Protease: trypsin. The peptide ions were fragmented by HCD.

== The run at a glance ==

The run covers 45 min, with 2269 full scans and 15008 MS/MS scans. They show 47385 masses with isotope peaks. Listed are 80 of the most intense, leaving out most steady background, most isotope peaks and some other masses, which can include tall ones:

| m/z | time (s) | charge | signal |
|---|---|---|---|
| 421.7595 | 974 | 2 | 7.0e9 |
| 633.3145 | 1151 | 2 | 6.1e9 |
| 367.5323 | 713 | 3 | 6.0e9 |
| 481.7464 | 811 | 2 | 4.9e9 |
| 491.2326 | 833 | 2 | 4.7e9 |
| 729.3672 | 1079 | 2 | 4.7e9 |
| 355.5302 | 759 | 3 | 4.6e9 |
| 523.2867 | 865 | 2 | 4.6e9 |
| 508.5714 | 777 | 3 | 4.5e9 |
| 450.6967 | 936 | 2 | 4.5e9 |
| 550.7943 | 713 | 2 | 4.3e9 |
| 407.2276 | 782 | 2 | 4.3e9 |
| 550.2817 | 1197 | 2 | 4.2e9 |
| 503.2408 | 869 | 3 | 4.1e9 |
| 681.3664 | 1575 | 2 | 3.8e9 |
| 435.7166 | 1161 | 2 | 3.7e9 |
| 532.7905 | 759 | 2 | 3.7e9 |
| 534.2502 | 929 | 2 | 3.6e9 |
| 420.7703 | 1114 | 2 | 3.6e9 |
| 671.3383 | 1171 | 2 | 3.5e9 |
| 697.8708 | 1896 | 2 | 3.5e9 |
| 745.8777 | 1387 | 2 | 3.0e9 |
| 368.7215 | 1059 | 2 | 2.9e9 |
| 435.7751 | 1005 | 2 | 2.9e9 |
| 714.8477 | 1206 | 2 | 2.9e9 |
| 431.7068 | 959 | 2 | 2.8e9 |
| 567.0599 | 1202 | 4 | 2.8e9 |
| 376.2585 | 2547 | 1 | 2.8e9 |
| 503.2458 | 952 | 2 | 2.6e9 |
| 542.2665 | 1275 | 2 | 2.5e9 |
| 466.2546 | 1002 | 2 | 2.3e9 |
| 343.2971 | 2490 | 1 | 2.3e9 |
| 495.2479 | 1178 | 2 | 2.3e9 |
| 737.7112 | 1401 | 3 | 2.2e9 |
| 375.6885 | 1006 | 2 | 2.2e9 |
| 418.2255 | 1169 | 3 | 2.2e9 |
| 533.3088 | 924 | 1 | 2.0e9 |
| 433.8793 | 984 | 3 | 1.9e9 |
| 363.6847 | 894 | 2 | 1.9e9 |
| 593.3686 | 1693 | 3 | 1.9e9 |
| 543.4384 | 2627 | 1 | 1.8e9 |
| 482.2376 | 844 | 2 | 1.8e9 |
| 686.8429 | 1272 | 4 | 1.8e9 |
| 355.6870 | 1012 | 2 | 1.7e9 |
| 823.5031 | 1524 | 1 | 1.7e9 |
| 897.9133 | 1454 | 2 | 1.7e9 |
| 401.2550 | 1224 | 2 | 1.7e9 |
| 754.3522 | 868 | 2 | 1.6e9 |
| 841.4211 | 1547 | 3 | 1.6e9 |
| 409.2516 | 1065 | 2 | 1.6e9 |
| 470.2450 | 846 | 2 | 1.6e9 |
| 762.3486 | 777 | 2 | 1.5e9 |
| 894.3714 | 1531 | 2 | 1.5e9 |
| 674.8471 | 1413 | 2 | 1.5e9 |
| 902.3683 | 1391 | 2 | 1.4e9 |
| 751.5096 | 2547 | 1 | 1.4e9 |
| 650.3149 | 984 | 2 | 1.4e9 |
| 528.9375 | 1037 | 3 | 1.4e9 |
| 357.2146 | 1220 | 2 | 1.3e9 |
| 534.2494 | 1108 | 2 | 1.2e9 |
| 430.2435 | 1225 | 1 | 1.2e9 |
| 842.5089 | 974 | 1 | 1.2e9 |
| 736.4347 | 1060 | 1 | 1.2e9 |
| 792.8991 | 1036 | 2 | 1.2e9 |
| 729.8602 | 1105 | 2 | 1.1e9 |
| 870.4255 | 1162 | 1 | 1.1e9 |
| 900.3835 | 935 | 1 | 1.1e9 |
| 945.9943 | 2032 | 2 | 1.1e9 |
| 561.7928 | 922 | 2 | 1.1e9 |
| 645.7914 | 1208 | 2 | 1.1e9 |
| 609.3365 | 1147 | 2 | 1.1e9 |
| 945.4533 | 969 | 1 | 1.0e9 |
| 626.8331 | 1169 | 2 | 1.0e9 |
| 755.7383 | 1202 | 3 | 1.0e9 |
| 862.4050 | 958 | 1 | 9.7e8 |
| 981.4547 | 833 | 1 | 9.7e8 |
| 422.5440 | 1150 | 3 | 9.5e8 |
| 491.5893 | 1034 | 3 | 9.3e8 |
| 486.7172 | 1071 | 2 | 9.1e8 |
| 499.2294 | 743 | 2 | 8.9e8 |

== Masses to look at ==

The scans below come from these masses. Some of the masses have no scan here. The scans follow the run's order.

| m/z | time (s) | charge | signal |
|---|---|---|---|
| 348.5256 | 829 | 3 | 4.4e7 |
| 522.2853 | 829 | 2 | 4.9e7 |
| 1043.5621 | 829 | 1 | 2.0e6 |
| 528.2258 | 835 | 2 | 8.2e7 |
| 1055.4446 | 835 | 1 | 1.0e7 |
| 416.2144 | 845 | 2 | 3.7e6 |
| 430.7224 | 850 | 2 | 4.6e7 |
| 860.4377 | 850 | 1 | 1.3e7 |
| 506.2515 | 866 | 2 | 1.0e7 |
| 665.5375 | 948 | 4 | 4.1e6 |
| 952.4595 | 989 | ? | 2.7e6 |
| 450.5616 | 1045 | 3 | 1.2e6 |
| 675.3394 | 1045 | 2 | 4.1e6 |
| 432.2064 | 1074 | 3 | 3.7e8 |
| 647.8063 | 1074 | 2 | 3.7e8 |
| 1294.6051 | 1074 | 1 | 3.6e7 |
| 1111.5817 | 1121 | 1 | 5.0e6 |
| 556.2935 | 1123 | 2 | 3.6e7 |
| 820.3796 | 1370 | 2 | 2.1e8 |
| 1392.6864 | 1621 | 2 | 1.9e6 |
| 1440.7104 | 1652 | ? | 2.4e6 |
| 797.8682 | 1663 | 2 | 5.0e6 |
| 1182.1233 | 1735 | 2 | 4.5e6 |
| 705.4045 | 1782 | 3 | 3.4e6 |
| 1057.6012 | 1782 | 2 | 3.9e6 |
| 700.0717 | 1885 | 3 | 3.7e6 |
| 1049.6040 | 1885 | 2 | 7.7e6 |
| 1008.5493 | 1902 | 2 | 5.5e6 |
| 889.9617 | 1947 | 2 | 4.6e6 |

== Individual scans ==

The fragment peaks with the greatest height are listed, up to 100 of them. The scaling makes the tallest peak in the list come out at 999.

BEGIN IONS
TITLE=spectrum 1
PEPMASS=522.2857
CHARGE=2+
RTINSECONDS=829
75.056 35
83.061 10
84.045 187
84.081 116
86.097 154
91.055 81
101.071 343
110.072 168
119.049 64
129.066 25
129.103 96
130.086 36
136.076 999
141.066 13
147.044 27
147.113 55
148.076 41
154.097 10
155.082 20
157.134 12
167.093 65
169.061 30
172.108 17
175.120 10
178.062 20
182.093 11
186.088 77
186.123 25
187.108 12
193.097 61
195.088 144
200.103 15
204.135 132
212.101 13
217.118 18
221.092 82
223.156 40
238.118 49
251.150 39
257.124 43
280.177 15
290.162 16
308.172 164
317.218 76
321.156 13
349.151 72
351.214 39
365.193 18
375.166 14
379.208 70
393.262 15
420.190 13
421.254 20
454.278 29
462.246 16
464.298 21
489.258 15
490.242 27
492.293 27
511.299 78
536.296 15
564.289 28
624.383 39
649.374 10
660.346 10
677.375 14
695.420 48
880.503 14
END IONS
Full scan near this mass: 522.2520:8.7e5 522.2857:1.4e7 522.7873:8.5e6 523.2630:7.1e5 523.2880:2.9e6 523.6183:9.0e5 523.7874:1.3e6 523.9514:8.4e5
Suggested sequence: YGQAIGHIGK, high
Peak annotations: [(84.045, "Q-NH3 immonium"), (84.081, "K-NH3 immonium"), (86.097, "L/I immonium"), (101.071, "Q immonium"), (110.072, "H immonium"), (129.103, "y1-H2O"), (130.086, "y1-NH3"), (136.076, "Y immonium"), (147.113, "y1"), (167.093, "internal GH-CO"), (172.108, "internal QA-CO"), (186.088, "internal GQ"), (186.123, "y2-H2O"), (187.108, "y2-NH3"), (193.097, "a2"), (195.088, "internal GH"), (200.103, "internal QA"), (204.135, "y2"), (221.092, "b2"), (223.156, "internal HI-CO"), (251.150, "internal HI"), (257.124, "internal GQA"), (308.172, "internal IGH"), (317.218, "y3"), (321.156, "a3"), (349.151, "b3"), (365.193, "internal GHIG"), (379.208, "internal AIGH"), (420.190, "b4"), (421.254, "internal IGHI"), (454.278, "y4"), (511.299, "y5"), (624.383, "y6"), (695.420, "y7"), (880.503, "y9")]

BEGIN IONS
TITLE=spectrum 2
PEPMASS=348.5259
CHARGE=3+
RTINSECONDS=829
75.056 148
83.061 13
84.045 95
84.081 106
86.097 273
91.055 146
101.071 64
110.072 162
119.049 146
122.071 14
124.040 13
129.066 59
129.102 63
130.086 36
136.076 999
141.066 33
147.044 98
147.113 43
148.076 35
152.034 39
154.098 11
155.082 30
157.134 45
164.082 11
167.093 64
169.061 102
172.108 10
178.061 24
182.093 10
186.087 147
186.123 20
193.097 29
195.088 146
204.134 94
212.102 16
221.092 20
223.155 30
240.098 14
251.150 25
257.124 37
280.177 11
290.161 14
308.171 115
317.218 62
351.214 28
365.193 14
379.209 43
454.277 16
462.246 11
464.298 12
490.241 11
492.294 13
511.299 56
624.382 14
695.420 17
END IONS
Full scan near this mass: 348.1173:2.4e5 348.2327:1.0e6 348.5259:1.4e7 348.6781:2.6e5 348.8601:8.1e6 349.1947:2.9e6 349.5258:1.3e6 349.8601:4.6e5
The same neutral mass as scan 1, in a different charge state and at about the same time. Shared peaks include scan 1's b2, y1, y2, y3, y4, y5, y6 and y7.
Suggested sequence: YGQAIGHIGK, high
Peak annotations: [(84.045, "Q-NH3 immonium"), (84.081, "K-NH3 immonium"), (86.097, "L/I immonium"), (101.071, "Q immonium"), (110.072, "H immonium"), (129.102, "y1-H2O"), (130.086, "y1-NH3"), (136.076, "Y immonium"), (147.113, "y1"), (167.093, "internal GH-CO"), (186.087, "internal GQ"), (186.123, "y2-H2O"), (193.097, "a2"), (195.088, "internal GH"), (204.134, "y2"), (221.092, "b2"), (223.155, "internal HI-CO"), (251.150, "internal HI"), (257.124, "internal GQA"), (308.171, "internal IGH"), (317.218, "y3"), (365.193, "internal GHIG"), (379.209, "internal AIGH"), (454.277, "y4"), (511.299, "y5"), (624.382, "y6"), (695.420, "y7")]

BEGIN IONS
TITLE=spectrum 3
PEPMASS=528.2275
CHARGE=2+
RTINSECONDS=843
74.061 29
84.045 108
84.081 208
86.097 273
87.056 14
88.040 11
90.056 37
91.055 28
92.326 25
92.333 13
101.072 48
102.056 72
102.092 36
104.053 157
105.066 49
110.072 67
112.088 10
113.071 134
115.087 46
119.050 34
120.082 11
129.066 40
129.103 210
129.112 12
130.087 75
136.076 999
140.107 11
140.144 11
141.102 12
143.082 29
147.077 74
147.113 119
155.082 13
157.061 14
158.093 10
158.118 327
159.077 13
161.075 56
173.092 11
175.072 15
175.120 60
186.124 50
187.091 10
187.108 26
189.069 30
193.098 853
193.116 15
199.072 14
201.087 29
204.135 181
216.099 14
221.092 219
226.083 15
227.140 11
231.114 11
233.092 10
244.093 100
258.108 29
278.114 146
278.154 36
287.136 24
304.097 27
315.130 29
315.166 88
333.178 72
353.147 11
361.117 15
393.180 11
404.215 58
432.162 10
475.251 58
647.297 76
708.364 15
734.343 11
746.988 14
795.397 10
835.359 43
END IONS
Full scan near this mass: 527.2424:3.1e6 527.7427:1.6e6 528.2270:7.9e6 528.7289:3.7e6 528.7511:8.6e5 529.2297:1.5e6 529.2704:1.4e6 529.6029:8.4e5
Suggested sequence: GYGMGDAAEGK, high
Peak annotations: [(84.045, "E-H2O immonium"), (84.081, "K-NH3 immonium"), (88.040, "D immonium"), (102.056, "E immonium"), (104.053, "M immonium"), (115.087, "internal AA-CO"), (129.103, "y1-H2O"), (130.087, "y1-NH3"), (136.076, "Y immonium"), (143.082, "internal AA"), (147.113, "y1"), (161.075, "internal GM-CO"), (173.092, "internal AE-CO"), (186.124, "y2-H2O"), (187.108, "y2-NH3"), (189.069, "internal GM"), (193.098, "a2"), (201.087, "internal AE"), (204.135, "y2"), (221.092, "b2"), (244.093, "internal GDA"), (258.108, "internal DAA"), (278.114, "b3"), (304.097, "internal MGD"), (315.130, "internal GDAA"), (315.166, "y3-H2O"), (333.178, "y3"), (361.117, "internal GMGD"), (404.215, "y4"), (475.251, "y5"), (647.297, "y7"), (835.359, "y9")]

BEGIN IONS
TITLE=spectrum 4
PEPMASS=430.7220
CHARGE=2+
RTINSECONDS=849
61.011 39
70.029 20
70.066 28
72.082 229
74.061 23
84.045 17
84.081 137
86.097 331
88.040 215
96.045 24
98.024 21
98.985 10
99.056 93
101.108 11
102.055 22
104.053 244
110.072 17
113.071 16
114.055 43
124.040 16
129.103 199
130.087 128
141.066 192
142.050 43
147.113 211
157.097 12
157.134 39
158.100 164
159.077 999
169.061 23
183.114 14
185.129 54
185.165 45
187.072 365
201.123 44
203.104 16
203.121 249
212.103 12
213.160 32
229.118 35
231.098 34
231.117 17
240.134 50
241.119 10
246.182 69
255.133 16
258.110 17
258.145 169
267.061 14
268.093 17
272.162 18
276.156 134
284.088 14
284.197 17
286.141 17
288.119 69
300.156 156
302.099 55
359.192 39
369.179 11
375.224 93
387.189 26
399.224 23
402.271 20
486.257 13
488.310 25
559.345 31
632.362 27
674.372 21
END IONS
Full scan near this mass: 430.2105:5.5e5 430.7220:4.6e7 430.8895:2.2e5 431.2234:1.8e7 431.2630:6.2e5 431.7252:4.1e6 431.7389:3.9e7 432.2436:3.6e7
Suggested sequence: DADALVEK, high
Peak annotations: [(72.082, "V immonium"), (84.045, "E-H2O immonium"), (84.081, "K-NH3 immonium"), (86.097, "L/I immonium"), (88.040, "a1"), (101.108, "K immonium"), (102.055, "E immonium"), (129.103, "y1-H2O"), (130.087, "y1-NH3"), (147.113, "y1"), (157.134, "internal AL-CO"), (159.077, "a2"), (169.061, "b2-H2O"), (185.129, "internal AL"), (185.165, "internal LV-CO"), (187.072, "b2"), (201.123, "internal VE-CO"), (213.160, "internal LV"), (229.118, "internal VE"), (258.110, "internal ADA"), (258.145, "y2-H2O"), (276.156, "y2"), (284.088, "b3-H2O"), (284.197, "internal ALV"), (300.156, "internal DAL"), (302.099, "b3"), (375.224, "y3"), (399.224, "internal DALV"), (488.310, "y4"), (559.345, "y5"), (674.372, "y6")]

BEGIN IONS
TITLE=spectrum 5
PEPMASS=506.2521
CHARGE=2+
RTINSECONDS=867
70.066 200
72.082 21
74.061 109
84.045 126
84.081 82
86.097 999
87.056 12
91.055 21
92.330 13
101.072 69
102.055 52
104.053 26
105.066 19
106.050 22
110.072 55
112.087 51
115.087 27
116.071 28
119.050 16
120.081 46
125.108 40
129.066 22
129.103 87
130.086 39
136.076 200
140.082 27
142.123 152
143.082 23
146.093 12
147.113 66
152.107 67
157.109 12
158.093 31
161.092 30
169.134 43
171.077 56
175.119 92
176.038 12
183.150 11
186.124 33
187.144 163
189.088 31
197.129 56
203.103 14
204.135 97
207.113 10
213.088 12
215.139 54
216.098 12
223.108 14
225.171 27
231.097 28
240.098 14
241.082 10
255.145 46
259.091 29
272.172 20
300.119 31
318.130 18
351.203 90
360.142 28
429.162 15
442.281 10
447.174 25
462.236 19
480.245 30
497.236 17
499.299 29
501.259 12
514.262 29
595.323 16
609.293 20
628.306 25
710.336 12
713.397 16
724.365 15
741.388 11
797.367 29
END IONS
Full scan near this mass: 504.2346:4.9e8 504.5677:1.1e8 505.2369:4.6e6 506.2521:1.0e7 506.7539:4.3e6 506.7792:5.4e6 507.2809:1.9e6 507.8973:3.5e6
Suggested sequence: LTSTEEFGK, high
Peak annotations: [(74.061, "T immonium"), (84.045, "E-H2O immonium"), (84.081, "K-NH3 immonium"), (86.097, "L/I immonium"), (102.055, "E immonium"), (120.081, "F immonium"), (129.103, "y1-H2O"), (130.086, "y1-NH3"), (147.113, "y1"), (161.092, "internal TS-CO"), (171.077, "internal TS-H2O"), (186.124, "y2-H2O"), (187.144, "a2"), (189.088, "internal TS"), (197.129, "b2-H2O"), (203.103, "internal TE-CO"), (204.135, "y2"), (213.088, "internal TE-H2O"), (215.139, "b2"), (231.097, "internal TE"), (241.082, "internal EE-H2O"), (259.091, "internal EE"), (300.119, "internal STE-H2O"), (318.130, "internal STE"), (351.203, "y3"), (360.142, "internal TEE"), (447.174, "internal STEE"), (462.236, "y4-H2O"), (480.245, "y4"), (609.293, "y5"), (710.336, "y6"), (797.367, "y7")]

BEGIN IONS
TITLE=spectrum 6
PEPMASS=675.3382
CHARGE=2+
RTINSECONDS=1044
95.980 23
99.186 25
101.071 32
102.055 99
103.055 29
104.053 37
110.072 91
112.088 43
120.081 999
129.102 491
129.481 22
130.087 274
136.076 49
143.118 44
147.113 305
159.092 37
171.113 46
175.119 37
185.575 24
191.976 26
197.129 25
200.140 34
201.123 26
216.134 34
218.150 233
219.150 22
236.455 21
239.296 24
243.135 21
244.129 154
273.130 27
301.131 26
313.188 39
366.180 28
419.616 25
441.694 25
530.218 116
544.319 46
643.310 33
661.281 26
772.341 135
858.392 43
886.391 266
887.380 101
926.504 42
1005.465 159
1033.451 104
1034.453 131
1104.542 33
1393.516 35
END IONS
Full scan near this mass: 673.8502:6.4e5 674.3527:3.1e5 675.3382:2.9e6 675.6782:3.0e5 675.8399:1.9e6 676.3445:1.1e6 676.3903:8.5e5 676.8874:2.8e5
Suggested sequence: RDEEIENFVAK, high
Peak annotations: [(102.055, "E immonium"), (112.088, "R-NH3 immonium"), (120.081, "F immonium"), (129.102, "y1-H2O"), (130.087, "y1-NH3"), (143.118, "internal VA-CO"), (147.113, "y1"), (171.113, "internal VA"), (200.140, "y2-H2O"), (201.123, "y2-NH3"), (218.150, "y2"), (243.135, "internal EI"), (530.218, "b4"), (643.310, "b5"), (772.341, "b6"), (858.392, "a7"), (886.391, "b7"), (1005.465, "a8"), (1033.451, "b8"), (1034.453, "b8 isotope")]

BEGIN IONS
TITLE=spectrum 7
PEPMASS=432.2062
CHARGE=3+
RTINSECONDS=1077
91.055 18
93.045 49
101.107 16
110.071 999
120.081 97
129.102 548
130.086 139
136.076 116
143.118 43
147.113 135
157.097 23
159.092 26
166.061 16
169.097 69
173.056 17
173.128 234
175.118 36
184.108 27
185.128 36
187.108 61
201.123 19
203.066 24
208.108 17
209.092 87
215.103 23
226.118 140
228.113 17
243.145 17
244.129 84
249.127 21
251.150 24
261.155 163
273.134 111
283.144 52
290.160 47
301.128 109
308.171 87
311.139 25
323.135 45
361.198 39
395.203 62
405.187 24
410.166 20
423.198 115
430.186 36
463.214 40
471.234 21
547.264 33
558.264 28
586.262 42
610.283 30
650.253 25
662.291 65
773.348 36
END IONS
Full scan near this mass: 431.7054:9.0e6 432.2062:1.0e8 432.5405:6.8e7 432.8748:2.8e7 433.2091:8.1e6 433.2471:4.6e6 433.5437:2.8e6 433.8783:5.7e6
Suggested sequence: VDGLHYFSDNK, high
Peak annotations: [(101.107, "K immonium"), (110.071, "H immonium"), (120.081, "F immonium"), (129.102, "y1-H2O"), (130.086, "y1-NH3"), (136.076, "Y immonium"), (147.113, "y1"), (173.056, "internal DG"), (187.108, "a2"), (203.066, "internal SD"), (215.103, "b2"), (243.145, "y2-H2O"), (244.129, "a3"), (251.150, "internal LH"), (261.155, "y2"), (273.134, "internal HY-CO"), (283.144, "internal YF-CO"), (301.128, "internal HY"), (308.171, "internal GLH"), (311.139, "internal YF"), (423.198, "internal DGLH"), (463.214, "y4"), (471.234, "internal GLHY"), (610.283, "y5"), (773.348, "y6")]

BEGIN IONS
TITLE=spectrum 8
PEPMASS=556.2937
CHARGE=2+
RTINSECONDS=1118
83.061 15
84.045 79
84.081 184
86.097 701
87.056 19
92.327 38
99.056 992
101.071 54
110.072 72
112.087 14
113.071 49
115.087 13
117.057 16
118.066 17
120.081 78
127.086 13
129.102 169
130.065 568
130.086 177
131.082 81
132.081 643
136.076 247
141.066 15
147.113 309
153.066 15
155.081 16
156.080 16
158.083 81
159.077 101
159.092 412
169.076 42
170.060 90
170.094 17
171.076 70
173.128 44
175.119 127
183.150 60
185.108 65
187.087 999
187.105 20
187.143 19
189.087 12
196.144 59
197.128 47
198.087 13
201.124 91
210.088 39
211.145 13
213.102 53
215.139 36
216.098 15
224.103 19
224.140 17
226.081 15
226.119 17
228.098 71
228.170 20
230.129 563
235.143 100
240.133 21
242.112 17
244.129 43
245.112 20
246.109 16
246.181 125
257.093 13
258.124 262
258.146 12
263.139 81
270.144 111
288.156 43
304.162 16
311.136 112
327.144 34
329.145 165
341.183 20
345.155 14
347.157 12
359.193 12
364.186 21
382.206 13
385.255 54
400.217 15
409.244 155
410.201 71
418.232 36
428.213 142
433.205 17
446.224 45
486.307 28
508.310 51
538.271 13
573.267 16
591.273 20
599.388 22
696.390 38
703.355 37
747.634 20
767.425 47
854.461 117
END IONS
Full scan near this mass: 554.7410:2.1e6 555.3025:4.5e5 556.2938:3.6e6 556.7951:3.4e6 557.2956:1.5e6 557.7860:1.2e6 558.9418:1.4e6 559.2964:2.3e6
Suggested sequence: AWSASTVYVK, high
Peak annotations: [(84.081, "K-NH3 immonium"), (129.102, "y1-H2O"), (130.086, "y1-NH3"), (136.076, "Y immonium"), (147.113, "y1"), (159.092, "W immonium"), (228.098, "internal SAS-H2O"), (228.170, "y2-H2O"), (230.129, "a2"), (246.109, "internal SAS"), (246.181, "y2"), (258.124, "b2"), (270.144, "internal STV-H2O"), (288.156, "internal STV"), (327.144, "b3-H2O"), (345.155, "b3"), (347.157, "internal SAST"), (359.193, "internal ASTV"), (364.186, "internal TVY"), (409.244, "y3"), (508.310, "y4"), (696.390, "y6"), (767.425, "y7"), (854.461, "y8")]

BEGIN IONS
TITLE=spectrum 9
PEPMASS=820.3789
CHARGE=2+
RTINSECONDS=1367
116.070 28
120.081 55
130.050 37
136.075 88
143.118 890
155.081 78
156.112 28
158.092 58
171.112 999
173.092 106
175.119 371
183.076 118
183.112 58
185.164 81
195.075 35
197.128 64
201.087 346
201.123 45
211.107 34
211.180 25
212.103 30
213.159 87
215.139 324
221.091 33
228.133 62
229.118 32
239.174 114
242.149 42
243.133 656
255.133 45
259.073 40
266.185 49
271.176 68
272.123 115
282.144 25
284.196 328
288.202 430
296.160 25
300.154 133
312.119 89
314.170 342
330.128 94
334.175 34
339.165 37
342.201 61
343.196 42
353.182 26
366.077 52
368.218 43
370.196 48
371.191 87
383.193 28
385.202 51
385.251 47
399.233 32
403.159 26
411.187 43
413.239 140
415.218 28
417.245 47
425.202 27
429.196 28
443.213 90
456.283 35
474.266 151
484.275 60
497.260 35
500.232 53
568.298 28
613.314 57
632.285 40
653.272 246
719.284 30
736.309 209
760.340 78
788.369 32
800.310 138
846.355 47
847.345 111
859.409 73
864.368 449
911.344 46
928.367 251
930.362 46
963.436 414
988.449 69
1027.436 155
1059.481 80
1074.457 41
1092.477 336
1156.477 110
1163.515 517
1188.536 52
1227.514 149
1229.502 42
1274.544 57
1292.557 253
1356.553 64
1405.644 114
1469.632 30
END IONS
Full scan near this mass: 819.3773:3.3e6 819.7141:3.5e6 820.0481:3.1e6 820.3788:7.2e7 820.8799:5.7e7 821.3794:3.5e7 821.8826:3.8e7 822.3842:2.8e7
Suggested sequence: unknown

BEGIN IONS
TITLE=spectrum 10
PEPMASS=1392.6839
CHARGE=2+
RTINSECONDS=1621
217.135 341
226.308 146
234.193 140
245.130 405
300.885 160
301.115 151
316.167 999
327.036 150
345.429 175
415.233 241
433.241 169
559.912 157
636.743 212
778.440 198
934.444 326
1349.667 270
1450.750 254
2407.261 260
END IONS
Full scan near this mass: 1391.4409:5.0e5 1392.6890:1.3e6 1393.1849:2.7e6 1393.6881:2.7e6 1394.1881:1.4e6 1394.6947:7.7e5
Suggested sequence: MIAVTTTSGTGSEVTPFAVVTDDATGQK, low
Peak annotations: [(217.135, "a2"), (245.130, "b2"), (316.167, "b3"), (415.233, "b4"), (433.241, "y4"), (934.444, "y9")]

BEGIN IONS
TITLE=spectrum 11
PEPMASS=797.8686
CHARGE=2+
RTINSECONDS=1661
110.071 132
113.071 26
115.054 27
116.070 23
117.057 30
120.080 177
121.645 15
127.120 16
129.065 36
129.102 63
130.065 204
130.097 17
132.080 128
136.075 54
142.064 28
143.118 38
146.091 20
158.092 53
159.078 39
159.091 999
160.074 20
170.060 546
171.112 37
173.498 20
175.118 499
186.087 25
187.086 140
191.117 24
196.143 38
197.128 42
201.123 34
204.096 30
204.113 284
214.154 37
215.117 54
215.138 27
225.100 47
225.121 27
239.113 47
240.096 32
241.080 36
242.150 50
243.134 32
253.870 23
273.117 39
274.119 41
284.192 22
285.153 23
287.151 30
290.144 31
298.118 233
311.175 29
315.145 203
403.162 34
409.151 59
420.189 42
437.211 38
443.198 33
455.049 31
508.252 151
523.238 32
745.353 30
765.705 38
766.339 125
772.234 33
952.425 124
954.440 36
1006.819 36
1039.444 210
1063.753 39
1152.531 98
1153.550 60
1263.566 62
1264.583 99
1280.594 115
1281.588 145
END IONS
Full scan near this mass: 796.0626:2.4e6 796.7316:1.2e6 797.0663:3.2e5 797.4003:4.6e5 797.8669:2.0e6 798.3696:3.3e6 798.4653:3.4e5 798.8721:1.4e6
Suggested sequence: WQQISWEEAFDR, high
Peak annotations: [(120.080, "F immonium"), (158.092, "y1-NH3"), (159.091, "W immonium"), (175.118, "y1"), (201.123, "internal IS"), (214.154, "internal QI-CO"), (242.150, "internal QI"), (273.117, "y2-NH3"), (274.119, "internal SW"), (287.151, "a2"), (290.144, "y2"), (298.118, "b2-NH3"), (315.145, "b2"), (403.162, "internal SWE"), (420.189, "y3-NH3"), (437.211, "y3"), (443.198, "b3"), (508.252, "y4"), (766.339, "y6"), (952.425, "y7"), (1039.444, "y8"), (1152.531, "y9"), (1263.566, "y10-NH3"), (1280.594, "y10"), (1281.588, "y10 isotope")]

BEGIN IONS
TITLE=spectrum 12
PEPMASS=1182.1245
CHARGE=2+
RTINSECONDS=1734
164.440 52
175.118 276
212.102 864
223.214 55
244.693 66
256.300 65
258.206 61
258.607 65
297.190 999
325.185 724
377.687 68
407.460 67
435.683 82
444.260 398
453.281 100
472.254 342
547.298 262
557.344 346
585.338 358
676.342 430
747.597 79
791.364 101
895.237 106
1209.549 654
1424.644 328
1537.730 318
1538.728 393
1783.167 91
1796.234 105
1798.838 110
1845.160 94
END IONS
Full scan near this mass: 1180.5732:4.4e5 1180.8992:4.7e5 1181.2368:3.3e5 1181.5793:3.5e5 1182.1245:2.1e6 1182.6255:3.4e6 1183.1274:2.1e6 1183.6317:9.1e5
Suggested sequence: LKPGGIFLLNTPYSADEVWSR, low or LKPGGIFLINTPYSADEVWSR, low
Leucine and isoleucine cannot be told apart here.
Peak annotations, assuming the first: [(175.118, "y1"), (212.102, "internal PGG"), (325.185, "internal PGGI"), (453.281, "b5"), (472.254, "internal PGGIF"), (547.298, "y4"), (585.338, "internal PGGIFL"), (676.342, "y5"), (791.364, "y6"), (1209.549, "y10"), (1424.644, "y12"), (1537.730, "y13"), (1538.728, "y13 isotope")]

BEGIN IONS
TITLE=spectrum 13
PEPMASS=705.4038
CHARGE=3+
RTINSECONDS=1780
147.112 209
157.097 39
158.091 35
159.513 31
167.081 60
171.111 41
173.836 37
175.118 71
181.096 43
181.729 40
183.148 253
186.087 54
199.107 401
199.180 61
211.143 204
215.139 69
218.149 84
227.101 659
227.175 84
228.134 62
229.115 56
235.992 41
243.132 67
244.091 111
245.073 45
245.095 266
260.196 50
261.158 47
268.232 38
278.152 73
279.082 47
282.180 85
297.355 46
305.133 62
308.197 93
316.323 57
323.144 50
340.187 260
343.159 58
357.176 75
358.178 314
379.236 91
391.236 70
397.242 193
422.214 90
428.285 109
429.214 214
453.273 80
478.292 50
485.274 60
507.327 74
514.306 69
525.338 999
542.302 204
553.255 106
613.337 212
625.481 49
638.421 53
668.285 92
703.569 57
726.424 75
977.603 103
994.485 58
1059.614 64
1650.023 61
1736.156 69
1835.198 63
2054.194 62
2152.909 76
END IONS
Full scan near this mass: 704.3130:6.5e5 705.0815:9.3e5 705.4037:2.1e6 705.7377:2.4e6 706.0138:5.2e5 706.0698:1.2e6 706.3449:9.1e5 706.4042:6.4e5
Suggested sequence: APM[Oxidation]ILALANPEPEILPPLAK, high
Peak annotations: [(147.112, "y1"), (218.149, "y2"), (282.180, "internal PLA"), (308.197, "internal LPP"), (340.187, "internal PEI"), (358.178, "internal PM[Oxidation]I"), (379.236, "internal PPLA"), (428.285, "y4"), (429.214, "b4"), (453.273, "internal PEIL"), (514.306, "a5"), (525.338, "y5"), (542.302, "b5"), (613.337, "b6"), (638.421, "y6"), (726.424, "b7"), (977.603, "y9")]

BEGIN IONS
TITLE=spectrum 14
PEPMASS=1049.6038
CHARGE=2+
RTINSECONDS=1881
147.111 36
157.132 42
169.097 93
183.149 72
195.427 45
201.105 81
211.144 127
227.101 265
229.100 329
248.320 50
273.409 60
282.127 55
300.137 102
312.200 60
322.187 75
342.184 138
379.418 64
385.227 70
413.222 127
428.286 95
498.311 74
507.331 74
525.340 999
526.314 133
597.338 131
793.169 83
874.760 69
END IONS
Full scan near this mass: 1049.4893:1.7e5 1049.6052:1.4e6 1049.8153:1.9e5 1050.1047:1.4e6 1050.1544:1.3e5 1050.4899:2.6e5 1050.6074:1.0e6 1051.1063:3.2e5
Against scan 13, the neutral mass is about 16.00 Da lighter. The peaks in common include that scan's y1, y4 and y5. Shifted by that mass: that scan's b4 to 413.222, b6 to 597.338.
Suggested sequence: APMILALANPEPEILPPLAK, fairly high
Peak annotations: [(147.111, "y1"), (169.097, "b2"), (183.149, "internal LP-CO"), (201.105, "internal PM-CO"), (211.144, "internal LP"), (227.101, "internal PE"), (229.100, "internal PM"), (282.127, "b3-H2O"), (300.137, "b3"), (342.184, "internal PMI"), (385.227, "a4"), (413.222, "b4"), (428.286, "y4"), (525.340, "y5"), (597.338, "b6")]

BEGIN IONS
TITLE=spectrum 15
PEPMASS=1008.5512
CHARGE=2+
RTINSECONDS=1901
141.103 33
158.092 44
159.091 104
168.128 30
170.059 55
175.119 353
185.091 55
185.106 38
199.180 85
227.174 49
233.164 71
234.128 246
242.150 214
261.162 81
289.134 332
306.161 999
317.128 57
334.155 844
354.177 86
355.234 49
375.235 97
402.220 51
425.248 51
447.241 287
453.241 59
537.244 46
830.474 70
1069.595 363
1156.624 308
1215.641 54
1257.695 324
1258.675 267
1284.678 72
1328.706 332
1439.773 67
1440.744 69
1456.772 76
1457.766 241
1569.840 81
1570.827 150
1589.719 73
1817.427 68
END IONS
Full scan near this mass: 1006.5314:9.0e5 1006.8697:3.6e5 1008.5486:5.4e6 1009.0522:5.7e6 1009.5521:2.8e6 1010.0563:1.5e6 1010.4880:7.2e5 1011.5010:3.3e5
Suggested sequence: WFILQATSPAANVLETVR, high
Peak annotations: [(158.092, "y1-NH3"), (159.091, "W immonium"), (175.119, "y1"), (185.091, "internal SP"), (199.180, "internal IL-CO"), (227.174, "internal IL"), (233.164, "internal FI-CO"), (242.150, "internal LQ"), (261.162, "internal FI"), (306.161, "a2"), (334.155, "b2"), (354.177, "internal PAAN"), (355.234, "internal ILQ"), (375.235, "y3"), (447.241, "b3"), (830.474, "y7"), (1069.595, "y10"), (1156.624, "y11"), (1257.695, "y12"), (1328.706, "y13"), (1439.773, "y14-NH3"), (1456.772, "y14"), (1569.840, "y15")]

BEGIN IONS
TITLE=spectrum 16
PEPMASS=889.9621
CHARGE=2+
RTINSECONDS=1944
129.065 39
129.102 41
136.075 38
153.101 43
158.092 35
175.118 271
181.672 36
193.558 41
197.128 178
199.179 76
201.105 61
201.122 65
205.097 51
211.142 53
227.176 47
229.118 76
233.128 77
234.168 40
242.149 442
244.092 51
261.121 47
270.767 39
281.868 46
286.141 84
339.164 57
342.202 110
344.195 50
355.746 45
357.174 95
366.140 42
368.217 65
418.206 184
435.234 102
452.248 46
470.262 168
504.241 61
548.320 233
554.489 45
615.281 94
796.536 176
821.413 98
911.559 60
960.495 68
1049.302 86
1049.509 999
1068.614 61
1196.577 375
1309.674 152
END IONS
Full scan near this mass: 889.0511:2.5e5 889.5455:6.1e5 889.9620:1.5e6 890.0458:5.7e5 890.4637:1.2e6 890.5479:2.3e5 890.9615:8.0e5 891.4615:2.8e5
Suggested sequence: GALLDLFPMGSELPYR, high
Peak annotations: [(129.065, "b2"), (136.075, "Y immonium"), (158.092, "y1-NH3"), (175.118, "y1"), (199.179, "internal LL-CO"), (201.122, "internal LD-CO"), (211.142, "internal LP"), (227.176, "internal LL"), (229.118, "internal LD"), (233.128, "internal PY-CO"), (242.149, "b3"), (261.121, "internal PY"), (342.202, "internal LLD"), (418.206, "y3-NH3"), (435.234, "y3"), (452.248, "b5-H2O"), (470.262, "b5"), (548.320, "y4"), (615.281, "internal PMGSEL"), (821.413, "y7"), (1049.509, "y9"), (1196.577, "y10"), (1309.674, "y11")]

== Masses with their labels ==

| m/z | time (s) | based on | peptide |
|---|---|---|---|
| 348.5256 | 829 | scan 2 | YGQAIGHIGK |
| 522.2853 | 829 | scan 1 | YGQAIGHIGK |
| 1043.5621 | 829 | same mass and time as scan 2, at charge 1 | YGQAIGHIGK |
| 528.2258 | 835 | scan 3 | GYGMGDAAEGK |
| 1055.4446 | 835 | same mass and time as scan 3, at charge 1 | GYGMGDAAEGK |
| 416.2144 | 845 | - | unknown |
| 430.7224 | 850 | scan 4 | DADALVEK |
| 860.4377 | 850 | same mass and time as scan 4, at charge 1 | DADALVEK |
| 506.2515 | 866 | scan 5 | LTSTEEFGK |
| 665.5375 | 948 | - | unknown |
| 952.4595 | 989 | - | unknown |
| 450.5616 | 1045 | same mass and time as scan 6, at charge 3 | RDEEIENFVAK |
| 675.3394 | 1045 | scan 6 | RDEEIENFVAK |
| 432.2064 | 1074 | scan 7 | VDGLHYFSDNK |
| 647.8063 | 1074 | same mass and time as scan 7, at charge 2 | VDGLHYFSDNK |
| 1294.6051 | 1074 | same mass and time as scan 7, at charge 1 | VDGLHYFSDNK |
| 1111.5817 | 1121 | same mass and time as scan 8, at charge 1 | AWSASTVYVK |
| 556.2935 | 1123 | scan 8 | AWSASTVYVK |
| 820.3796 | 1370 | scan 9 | unknown |
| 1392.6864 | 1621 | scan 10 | MIAVTTTSGTGSEVTPFAVVTDDATGQK (uncertain) |
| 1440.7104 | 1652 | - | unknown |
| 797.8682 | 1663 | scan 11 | WQQISWEEAFDR |
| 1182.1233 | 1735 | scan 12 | LKPGGIFLLNTPYSADEVWSR (I or L uncertain) |
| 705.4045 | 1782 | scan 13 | APM[Oxidation]ILALANPEPEILPPLAK |
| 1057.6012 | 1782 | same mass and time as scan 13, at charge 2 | APM[Oxidation]ILALANPEPEILPPLAK |
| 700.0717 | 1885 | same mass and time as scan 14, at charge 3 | APMILALANPEPEILPPLAK |
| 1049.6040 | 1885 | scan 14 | APMILALANPEPEILPPLAK |
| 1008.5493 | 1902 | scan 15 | WFILQATSPAANVLETVR |
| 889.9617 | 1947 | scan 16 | GALLDLFPMGSELPYR |